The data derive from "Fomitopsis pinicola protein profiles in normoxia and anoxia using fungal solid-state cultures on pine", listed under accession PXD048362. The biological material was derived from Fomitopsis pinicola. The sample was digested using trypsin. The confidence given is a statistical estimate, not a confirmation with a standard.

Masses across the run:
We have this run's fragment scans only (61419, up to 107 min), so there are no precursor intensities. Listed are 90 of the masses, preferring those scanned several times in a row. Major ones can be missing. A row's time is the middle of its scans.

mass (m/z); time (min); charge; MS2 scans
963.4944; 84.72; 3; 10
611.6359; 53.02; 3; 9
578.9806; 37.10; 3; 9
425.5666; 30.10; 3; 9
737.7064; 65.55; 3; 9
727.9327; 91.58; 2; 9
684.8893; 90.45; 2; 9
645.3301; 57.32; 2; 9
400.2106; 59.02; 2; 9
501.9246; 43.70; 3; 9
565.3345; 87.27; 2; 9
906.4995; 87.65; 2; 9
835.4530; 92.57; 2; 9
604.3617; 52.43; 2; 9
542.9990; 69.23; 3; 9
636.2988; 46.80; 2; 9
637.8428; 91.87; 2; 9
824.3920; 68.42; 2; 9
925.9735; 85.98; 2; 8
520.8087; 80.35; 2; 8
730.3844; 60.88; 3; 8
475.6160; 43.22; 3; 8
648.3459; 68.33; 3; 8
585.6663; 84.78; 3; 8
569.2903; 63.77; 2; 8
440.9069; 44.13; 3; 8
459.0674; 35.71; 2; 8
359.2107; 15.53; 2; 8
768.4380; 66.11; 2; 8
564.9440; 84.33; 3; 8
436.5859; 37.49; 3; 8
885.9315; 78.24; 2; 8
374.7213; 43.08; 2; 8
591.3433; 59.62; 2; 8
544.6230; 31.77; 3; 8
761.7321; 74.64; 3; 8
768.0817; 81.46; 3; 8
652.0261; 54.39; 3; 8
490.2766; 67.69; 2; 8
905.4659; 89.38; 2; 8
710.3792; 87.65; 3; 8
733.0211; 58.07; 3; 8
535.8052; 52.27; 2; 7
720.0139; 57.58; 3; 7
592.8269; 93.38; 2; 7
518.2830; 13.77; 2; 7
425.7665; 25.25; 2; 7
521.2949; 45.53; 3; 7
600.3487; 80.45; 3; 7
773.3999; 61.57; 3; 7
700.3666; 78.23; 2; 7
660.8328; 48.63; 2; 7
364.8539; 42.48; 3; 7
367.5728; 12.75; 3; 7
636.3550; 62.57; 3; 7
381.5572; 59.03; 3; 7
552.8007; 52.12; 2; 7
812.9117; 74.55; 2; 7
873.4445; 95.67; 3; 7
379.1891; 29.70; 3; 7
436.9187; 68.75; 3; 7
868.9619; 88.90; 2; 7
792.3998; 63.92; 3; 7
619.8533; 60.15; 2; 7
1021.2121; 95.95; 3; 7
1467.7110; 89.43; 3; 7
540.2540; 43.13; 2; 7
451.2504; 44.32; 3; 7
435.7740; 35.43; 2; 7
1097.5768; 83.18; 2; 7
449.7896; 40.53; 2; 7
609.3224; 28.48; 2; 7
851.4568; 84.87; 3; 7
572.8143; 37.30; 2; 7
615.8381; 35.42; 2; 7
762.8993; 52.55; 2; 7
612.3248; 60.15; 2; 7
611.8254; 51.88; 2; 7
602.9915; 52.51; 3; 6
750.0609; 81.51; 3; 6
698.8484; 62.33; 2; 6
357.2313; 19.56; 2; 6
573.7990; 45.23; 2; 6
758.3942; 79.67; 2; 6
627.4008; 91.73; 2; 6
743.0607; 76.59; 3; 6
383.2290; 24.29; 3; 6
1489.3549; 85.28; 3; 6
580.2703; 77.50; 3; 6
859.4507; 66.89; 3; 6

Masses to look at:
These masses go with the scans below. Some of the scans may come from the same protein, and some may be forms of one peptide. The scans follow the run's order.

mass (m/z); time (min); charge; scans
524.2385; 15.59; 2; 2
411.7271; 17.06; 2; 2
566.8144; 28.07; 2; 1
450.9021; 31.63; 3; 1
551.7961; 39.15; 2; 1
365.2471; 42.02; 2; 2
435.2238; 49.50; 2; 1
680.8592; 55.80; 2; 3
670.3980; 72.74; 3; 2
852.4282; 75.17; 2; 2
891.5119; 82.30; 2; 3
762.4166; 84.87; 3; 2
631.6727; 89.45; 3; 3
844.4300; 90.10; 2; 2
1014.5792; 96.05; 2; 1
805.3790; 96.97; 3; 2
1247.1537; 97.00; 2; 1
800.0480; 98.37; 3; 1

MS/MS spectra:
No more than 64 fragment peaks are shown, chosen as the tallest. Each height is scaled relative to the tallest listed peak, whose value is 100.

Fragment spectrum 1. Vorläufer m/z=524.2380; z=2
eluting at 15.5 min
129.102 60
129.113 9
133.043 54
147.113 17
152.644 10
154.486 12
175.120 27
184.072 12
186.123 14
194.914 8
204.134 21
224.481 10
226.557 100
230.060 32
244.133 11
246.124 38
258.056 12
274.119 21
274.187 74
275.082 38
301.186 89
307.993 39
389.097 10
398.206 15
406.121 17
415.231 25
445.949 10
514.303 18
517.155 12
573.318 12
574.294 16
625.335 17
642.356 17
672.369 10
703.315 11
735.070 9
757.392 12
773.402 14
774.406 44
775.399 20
Sequence: C[Carbamidomethyl]NMQVNPGK [0.99]
Explained peaks:
* 129.10 = y1-H2O
* 133.04 = a1
* 147.11 = y1
* 186.12 = y2-H2O
* 204.13 = y2
* 258.06 = b2-NH3
* 275.08 = b2
* 301.19 = y3
* 389.10 = b3-NH3
* 398.21 = y4-NH3
* 406.12 = b3
* 415.23 = y4
* 514.30 = y5
* 517.16 = b4-NH3
* 625.34 = y6-NH3
* 642.36 = y6
* 773.40 = y7

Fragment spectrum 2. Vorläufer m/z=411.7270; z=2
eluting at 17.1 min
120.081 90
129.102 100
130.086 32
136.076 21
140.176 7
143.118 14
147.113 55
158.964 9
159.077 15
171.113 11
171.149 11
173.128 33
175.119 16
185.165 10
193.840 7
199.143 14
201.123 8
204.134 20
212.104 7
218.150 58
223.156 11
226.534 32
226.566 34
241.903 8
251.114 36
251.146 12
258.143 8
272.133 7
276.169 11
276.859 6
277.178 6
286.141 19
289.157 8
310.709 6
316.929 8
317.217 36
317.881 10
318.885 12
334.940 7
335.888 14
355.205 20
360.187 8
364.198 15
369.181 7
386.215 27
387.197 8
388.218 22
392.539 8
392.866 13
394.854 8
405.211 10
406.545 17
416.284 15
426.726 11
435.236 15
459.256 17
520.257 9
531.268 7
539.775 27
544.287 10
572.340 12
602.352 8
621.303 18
Sequence: [Acetyl]-AHLAPSGK [0.99]
Explained peaks:
* 129.10 = y1-H2O
* 130.09 = y1-NH3
* 147.11 = y1
* 204.13 = y2
* 251.11 = b2
* 355.21 = y7++
* 364.20 = b3
* 388.22 = y4
* 435.24 = b4
* 459.26 = y5
* 572.34 = y6

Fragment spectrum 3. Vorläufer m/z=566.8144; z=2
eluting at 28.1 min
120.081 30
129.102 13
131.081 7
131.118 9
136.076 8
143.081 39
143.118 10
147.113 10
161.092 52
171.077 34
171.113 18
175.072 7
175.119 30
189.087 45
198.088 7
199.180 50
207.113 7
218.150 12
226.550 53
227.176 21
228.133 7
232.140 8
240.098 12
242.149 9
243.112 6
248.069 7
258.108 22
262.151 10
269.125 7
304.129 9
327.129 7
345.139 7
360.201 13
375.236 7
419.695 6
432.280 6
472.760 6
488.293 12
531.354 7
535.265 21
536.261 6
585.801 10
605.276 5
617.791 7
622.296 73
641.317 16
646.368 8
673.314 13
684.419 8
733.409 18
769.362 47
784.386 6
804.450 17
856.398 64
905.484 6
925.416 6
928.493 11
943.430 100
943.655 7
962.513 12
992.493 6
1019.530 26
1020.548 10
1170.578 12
Sequence: LGGTASDVTIAK [0.90]
Explained peaks:
* 129.10 = y1-H2O
* 143.12 = a2
* 147.11 = y1
* 171.11 = b2
* 218.15 = y2
* 228.13 = b3
* 432.28 = y4
* 472.76 = y10-H2O++
* 531.35 = y5
* 646.37 = y6
* 733.41 = y7
* 784.39 = b9-H2O
* 804.45 = y8
* 905.48 = y9
* 962.51 = y10
* 1019.53 = y11
Likely interfering peptide: STSSFSC[Carbamidomethyl]LSR [z=2] - y1 175.12, b2 189.09, y2 262.15, y3 375.24, y4 535.27, y5 622.30, y6 769.36, y7 856.40, y8 943.43

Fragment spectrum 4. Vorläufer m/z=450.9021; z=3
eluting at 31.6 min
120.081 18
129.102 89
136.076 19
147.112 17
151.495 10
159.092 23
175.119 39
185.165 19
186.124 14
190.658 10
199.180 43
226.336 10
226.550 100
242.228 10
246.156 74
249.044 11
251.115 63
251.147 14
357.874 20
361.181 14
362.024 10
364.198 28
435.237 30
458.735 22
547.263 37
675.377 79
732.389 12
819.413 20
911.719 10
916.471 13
Compared with scan 2, this peptide measures about 528.25 Da heavier. Recurring here: scan 2's b2, b3 and b4. Moved by the same mass: scan 2's y2 to 732.39 (y6 here), y4 to 916.47 (y8 here).
Sequence: [Acetyl]-AHLAPSGKWDAR [0.99]
Explained peaks:
* 159.09 = W immonium
* 175.12 = y1
* 186.12 = internal GK
* 246.16 = y2
* 251.12 = b2
* 361.18 = y3
* 364.20 = b3
* 435.24 = b4
* 458.74 = y8++
* 547.26 = y4
* 732.39 = y6
* 819.41 = y7
* 916.47 = y8

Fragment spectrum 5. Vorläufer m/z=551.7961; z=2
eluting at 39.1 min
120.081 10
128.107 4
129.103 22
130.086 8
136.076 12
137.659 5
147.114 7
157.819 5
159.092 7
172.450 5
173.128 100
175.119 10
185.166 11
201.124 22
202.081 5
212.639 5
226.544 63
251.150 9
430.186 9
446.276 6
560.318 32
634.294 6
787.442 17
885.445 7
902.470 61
Sequence: SIDNINSALR [0.99]
Explained peaks:
* 173.13 = a2
* 175.12 = y1
* 201.12 = b2
* 202.08 = internal NS
* 430.19 = b4
* 446.28 = y4
* 560.32 = y5
* 787.44 = y7
* 885.45 = y8-NH3
* 902.47 = y8

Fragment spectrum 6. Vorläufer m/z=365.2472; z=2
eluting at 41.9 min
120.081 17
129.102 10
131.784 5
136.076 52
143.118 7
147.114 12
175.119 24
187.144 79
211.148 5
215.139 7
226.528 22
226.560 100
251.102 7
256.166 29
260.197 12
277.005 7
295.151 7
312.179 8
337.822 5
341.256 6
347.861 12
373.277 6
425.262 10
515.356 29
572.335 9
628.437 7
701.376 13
Sequence: TLAALIK [0.99]
Explained peaks:
* 129.10 = y1-H2O
* 147.11 = y1
* 187.14 = a2
* 215.14 = b2
* 256.17 = internal LAA
* 260.20 = y2
* 373.28 = y3
* 515.36 = y5
* 628.44 = y6

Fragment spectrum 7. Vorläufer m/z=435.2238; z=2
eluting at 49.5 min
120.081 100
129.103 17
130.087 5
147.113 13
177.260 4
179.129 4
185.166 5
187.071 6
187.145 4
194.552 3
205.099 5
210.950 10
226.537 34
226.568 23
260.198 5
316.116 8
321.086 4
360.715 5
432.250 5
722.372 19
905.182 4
Sequence: FGEEFIK [0.75] or none of these [0.25]
Explained peaks:
* 120.08 = F immonium
* 129.10 = y1-H2O
* 130.09 = y1-NH3
* 147.11 = y1
* 187.07 = internal GE
* 205.10 = b2
* 260.20 = y2
* 316.12 = internal GEE
* 722.37 = y6

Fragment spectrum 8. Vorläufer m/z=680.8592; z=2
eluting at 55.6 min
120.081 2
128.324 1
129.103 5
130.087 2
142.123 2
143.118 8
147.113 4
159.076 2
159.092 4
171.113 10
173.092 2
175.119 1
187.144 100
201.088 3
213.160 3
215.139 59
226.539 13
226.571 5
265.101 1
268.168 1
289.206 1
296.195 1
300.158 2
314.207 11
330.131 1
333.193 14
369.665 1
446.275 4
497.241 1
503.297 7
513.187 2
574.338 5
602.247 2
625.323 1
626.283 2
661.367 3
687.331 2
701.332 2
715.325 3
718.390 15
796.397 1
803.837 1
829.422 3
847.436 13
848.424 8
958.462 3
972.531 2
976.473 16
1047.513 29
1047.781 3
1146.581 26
Sequence: TIVAEEGSAGLWK [0.99]
Explained peaks:
* 129.10 = y1-H2O
* 130.09 = y1-NH3
* 143.12 = internal VA-CO
* 147.11 = y1
* 159.08 = internal SA
* 159.09 = W immonium
* 171.11 = internal VA
* 173.09 = internal AE-CO
* 187.14 = a2
* 201.09 = internal AE
* 213.16 = internal IV
* 215.14 = b2
* 296.20 = b3-H2O
* 300.16 = internal VAE
* 314.21 = b3
* 330.13 = internal AEE
* 333.19 = y2
* 446.28 = y3
* 503.30 = y4
* 574.34 = y5
* 625.32 = b6-H2O
* 661.37 = y6
* 718.39 = y7
* 829.42 = y8-H2O
* 847.44 = y8
* 958.46 = y9-H2O
* 976.47 = y9
* 1047.51 = y10
* 1146.58 = y11

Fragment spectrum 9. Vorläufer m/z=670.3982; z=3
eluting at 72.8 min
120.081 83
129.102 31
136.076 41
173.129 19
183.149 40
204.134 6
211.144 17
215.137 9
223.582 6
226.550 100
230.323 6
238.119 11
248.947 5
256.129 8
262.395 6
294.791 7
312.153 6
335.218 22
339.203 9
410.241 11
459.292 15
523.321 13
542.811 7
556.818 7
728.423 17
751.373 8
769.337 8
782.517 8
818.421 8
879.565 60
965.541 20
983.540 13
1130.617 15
Sequence: VKIQTSAPGTFPIPIGAALK [0.90]
Explained peaks:
* 120.08 = F immonium
* 129.10 = y1-H2O
* 211.14 = b2-NH3
* 238.12 = internal SAP-H2O
* 256.13 = internal SAP
* 335.22 = y7++
* 339.20 = internal PIGA
* 410.24 = internal PIGAA
* 459.29 = y5
* 523.32 = internal PIGAAL
* 728.42 = b7
* 782.52 = y8
* 879.57 = y9
* 965.54 = b10-H2O
* 983.54 = b10
* 1130.62 = b11

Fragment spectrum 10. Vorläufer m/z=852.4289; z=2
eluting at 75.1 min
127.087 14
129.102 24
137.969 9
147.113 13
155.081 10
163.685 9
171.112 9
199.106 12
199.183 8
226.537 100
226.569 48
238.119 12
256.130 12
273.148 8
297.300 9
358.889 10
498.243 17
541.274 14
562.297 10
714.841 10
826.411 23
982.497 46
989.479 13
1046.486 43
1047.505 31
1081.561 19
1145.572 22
Sequence: GVGPTFVGYSLQGM[Oxidation]FK [0.90]
Explained peaks:
* 129.10 = a2
* 147.11 = y1
* 238.12 = internal GPT-H2O
* 256.13 = internal GPT
* 498.24 = y4
* 541.27 = b6-H2O
* 562.30 = y5-CH4SO
* 826.41 = y7
* 982.50 = y9-CH4SO
* 989.48 = y8
* 1046.49 = y9
* 1145.57 = y10

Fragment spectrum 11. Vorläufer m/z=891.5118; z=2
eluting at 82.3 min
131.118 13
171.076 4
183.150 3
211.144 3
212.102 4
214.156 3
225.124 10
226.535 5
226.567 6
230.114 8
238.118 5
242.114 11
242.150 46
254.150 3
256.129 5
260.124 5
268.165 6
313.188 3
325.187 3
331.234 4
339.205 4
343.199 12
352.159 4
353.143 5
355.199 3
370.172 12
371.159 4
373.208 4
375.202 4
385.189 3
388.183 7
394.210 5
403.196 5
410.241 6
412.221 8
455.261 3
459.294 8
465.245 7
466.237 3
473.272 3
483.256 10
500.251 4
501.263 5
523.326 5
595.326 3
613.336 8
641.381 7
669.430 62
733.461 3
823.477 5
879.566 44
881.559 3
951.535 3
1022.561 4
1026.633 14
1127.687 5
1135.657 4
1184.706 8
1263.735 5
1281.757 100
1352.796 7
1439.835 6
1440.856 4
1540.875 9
Relative to scan 9, this peptide measures about 227.16 Da lighter. Recurring here: that scan's y5 and y9. Moved by the same mass: that scan's b7 to 501.26 (b5 here).
Sequence: IQTSAPGTFPIPIGAALK [0.99]
Explained peaks:
* 183.15 = internal PI-CO
* 211.14 = internal PI
* 212.10 = internal QT-H2O
* 214.16 = a2
* 225.12 = b2-NH3
* 230.11 = internal QT
* 238.12 = internal SAP-H2O
* 242.11 = internal TSA-H2O
* 242.15 = b2
* 256.13 = internal SAP
* 260.12 = internal TSA
* 268.17 = internal PIG
* 313.19 = internal IGAA
* 325.19 = b3-H2O
* 331.23 = y3
* 339.21 = internal PIGA
* 343.20 = b3
* 388.18 = internal QTSA
* 403.20 = internal PGTF
* 410.24 = internal PIGAA
* 412.22 = b4-H2O
* 459.29 = y5
* 473.27 = a5
* 483.26 = b5-H2O
* 500.25 = internal PGTFP
* 501.26 = b5
* 523.33 = internal PIGAAL
* 613.34 = internal PGTFPI
* 641.38 = y13++
* 669.43 = y7
* 879.57 = y9
* 1026.63 = y10
* 1127.69 = y11
* 1184.71 = y12
* 1281.76 = y13
* 1352.80 = y14
* 1439.84 = y15
* 1540.88 = y16

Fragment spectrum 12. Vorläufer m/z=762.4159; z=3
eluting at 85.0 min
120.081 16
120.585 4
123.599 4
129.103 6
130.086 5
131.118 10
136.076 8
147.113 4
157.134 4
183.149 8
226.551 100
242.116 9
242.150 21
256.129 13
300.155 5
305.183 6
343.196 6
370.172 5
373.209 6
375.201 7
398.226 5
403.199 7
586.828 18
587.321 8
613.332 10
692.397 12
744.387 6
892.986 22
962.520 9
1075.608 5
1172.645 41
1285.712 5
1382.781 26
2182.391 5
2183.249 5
Relative to scan 11, the neutral mass is about 503.22 Da heavier. The peaks in common include scan 11's b2 and b3. Moved by the same mass, divided by the ion's charge: scan 11's y5 to 962.52 (y9 here), y7 to 1172.65 (y11 here), y9 to 1382.78 (y13 here), y13++ to 892.99 (y17++ here).
Sequence: IQTSAPGTFPIPIGAALKEMSR [0.90]
Explained peaks:
* 120.08 = F immonium
* 242.15 = b2
* 256.13 = internal SAP
* 343.20 = b3
* 373.21 = y6-H2O++
* 403.20 = internal PGTF
* 586.83 = y11++
* 613.33 = internal PGTFPI
* 892.99 = y17++
* 962.52 = y9
* 1075.61 = y10
* 1172.65 = y11
* 1285.71 = y12
* 1382.78 = y13

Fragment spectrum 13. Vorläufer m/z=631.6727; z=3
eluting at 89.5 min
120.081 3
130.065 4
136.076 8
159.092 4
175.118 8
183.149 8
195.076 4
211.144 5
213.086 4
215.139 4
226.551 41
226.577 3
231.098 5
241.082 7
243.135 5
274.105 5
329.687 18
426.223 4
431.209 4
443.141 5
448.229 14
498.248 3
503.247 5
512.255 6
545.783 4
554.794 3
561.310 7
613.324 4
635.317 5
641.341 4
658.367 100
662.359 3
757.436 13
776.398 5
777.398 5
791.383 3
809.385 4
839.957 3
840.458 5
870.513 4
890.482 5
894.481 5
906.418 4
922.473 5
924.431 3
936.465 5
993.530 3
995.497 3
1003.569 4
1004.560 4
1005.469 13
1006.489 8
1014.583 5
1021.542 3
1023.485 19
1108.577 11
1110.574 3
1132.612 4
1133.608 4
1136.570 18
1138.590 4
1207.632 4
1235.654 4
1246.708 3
Sequence: VDTRYPFGSLVPLWSR [0.99]
Explained peaks:
* 120.08 = F immonium
* 136.08 = Y immonium
* 159.09 = W immonium
* 175.12 = y1
* 183.15 = internal PL-CO
* 211.14 = internal PL
* 329.69 = y5++
* 431.21 = y3-NH3
* 448.23 = y3
* 503.25 = b9-H2O++
* 512.26 = b9++
* 561.31 = y4
* 635.32 = b5
* 641.34 = y5-NH3
* 658.37 = y5
* 757.44 = y6
* 839.96 = y14++
* 840.46 = y14++ isotope
* 870.51 = y7
* 936.47 = b8
* 995.50 = a9
* 1005.47 = b9-H2O
* 1014.58 = y9
* 1023.49 = b9
* 1108.58 = a10
* 1136.57 = b10
* 1235.65 = b11

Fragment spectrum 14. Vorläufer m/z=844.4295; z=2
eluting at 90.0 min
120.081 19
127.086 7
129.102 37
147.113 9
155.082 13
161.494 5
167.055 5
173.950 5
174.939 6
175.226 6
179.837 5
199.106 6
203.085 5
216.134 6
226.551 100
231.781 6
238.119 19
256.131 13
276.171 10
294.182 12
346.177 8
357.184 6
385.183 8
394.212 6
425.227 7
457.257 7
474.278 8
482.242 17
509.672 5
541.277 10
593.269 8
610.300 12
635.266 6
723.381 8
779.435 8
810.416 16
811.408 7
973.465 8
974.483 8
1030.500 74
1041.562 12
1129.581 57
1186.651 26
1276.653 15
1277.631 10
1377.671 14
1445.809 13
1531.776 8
Compared with scan 10, this peptide measures about 16.00 Da lighter. Recurring here: that scan's y1. Shifted by that mass: that scan's y4 to 482.24, y7 to 810.42, y8 to 973.47, y9 to 1030.50, y10 to 1129.58.
Sequence: GVGPTFVGYSLQGMFK [0.99]
Explained peaks:
* 120.08 = F immonium
* 127.09 = internal GP-CO
* 129.10 = a2
* 147.11 = y1
* 155.08 = internal GP
* 199.11 = internal PT
* 238.12 = internal GPT-H2O
* 256.13 = internal GPT
* 276.17 = y2-H2O
* 294.18 = y2
* 346.18 = internal PTF
* 394.21 = b5-H2O
* 425.23 = y3
* 482.24 = y4
* 541.28 = b6-H2O
* 593.27 = y5-NH3
* 610.30 = y5
* 723.38 = y6
* 810.42 = y7
* 973.47 = y8
* 1030.50 = y9
* 1129.58 = y10
* 1276.65 = y11
* 1377.67 = y12
* 1531.78 = y14

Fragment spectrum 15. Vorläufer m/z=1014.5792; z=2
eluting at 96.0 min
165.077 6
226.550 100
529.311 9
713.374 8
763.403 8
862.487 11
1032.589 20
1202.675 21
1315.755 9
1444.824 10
Sequence: VIATAQELGIAVVAYSPLGR [0.90]
Explained peaks:
* 529.31 = y5
* 713.37 = b7
* 763.40 = y7
* 862.49 = y8
* 1032.59 = y10
* 1202.68 = y12
* 1315.76 = y13
* 1444.82 = y14

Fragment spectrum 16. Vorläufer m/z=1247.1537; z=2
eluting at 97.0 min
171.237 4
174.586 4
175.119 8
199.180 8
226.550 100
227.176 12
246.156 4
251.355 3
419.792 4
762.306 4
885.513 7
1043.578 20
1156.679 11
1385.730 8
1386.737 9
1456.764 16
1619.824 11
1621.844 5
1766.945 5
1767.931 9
Sequence: ILLNSGEFYANDLGTGNLELLAR [0.90]
Explained peaks:
* 175.12 = y1
* 199.18 = a2
* 227.18 = b2
* 246.16 = y2
* 885.51 = y8
* 1043.58 = y10
* 1156.68 = y11
* 1385.73 = y13
* 1386.74 = y13 isotope
* 1456.76 = y14
* 1619.82 = y15

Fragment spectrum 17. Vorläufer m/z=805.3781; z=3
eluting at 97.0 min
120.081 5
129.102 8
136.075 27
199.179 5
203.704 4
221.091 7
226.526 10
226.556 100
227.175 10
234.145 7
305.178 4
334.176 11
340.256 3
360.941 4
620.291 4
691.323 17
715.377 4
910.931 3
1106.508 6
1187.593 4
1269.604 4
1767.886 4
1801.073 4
Sequence: YGLYEVFKDAYM[Oxidation]NLAGEEASK [0.90]
Explained peaks:
* 120.08 = F immonium
* 129.10 = y1-H2O
* 136.08 = Y immonium
* 221.09 = b2
* 234.15 = y2
* 305.18 = y3
* 334.18 = b3
* 620.29 = y6
* 691.32 = y7

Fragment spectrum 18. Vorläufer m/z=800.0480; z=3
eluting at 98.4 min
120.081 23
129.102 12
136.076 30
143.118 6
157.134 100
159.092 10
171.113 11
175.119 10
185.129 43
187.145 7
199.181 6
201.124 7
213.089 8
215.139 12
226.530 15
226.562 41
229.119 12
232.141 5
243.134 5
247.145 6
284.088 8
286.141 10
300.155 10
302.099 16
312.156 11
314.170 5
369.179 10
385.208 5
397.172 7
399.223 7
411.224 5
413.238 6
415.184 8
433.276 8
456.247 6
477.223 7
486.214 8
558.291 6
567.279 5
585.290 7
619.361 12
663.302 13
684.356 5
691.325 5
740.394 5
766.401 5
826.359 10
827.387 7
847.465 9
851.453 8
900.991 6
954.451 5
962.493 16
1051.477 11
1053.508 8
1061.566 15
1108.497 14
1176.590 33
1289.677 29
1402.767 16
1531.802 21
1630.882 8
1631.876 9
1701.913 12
Sequence: YGLYEVFKDAYMNLAGEEASK [0.60] or none of these [0.40]
Explained peaks:
* 120.08 = F immonium
* 129.10 = y1-H2O
* 136.08 = Y immonium
* 585.29 = b10-NH3++
* 691.33 = y7

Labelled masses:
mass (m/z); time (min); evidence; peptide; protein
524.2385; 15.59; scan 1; C[Carbamidomethyl]NMQVNPGK; Mitochondrial carrier protein (S8E8D5)
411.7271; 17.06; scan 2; [Acetyl]-AHLAPSGK; Mitochondrial carrier protein (S8E8D5)
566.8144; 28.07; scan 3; LGGTASDVTIAK; NADP-dependent oxidoreductase domain-containing protein (S8EM75)
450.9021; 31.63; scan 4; [Acetyl]-AHLAPSGKWDAR; Mitochondrial carrier protein (S8E8D5)
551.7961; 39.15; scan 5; SIDNINSALR; NADP-dependent oxidoreductase domain-containing protein (S8EM75)
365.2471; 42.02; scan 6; TLAALIK; NADP-dependent oxidoreductase domain-containing protein (S8EM75)
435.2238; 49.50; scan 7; FGEEFIK (uncertain); NADP-dependent oxidoreductase domain-containing protein (S8EM75), if the peptide is right
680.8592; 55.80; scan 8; TIVAEEGSAGLWK; Mitochondrial carrier protein (S8E8D5)
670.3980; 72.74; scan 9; VKIQTSAPGTFPIPIGAALK; Mitochondrial carrier protein (S8E8D5)
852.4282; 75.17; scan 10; GVGPTFVGYSLQGM[Oxidation]FK; Mitochondrial carrier protein (S8E8D5)
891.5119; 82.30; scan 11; IQTSAPGTFPIPIGAALK; Mitochondrial carrier protein (S8E8D5)
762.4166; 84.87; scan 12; IQTSAPGTFPIPIGAALKEMSR; Mitochondrial carrier protein (S8E8D5)
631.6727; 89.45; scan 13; VDTRYPFGSLVPLWSR; Mitochondrial carrier protein (S8E8D5)
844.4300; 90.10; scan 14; GVGPTFVGYSLQGMFK; Mitochondrial carrier protein (S8E8D5)
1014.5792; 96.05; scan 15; VIATAQELGIAVVAYSPLGR; NADP-dependent oxidoreductase domain-containing protein (S8EM75)
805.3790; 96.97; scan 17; YGLYEVFKDAYM[Oxidation]NLAGEEASK; Mitochondrial carrier protein (S8E8D5)
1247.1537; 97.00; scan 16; ILLNSGEFYANDLGTGNLELLAR; NADP-dependent oxidoreductase domain-containing protein (S8EM75)
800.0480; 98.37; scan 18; YGLYEVFKDAYMNLAGEEASK (uncertain); Mitochondrial carrier protein (S8E8D5), if the peptide is right

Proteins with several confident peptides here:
- Scans 1, 2, 4, 8, 9, 10, 11, 12, 13, 14 and 17: 10 peptides of Mitochondrial carrier protein (FOMPIDRAFT_1023356, S8E8D5, Fomitopsis schrenkii). These scans cover residues 2-13, 51-59, 69-118, 148-171 and 174-189 of its 314 residues. Scan 18 may belong here too.
- Scans 3, 5, 6, 15 and 16: 5 peptides of NADP-dependent oxidoreductase domain-containing protein (FOMPIDRAFT_1021199, S8EM75, Fomitopsis schrenkii). These scans cover residues 9-20, 58-80, 115-124, 149-155 and 200-219 of its 341 residues. Scan 7 may belong here too.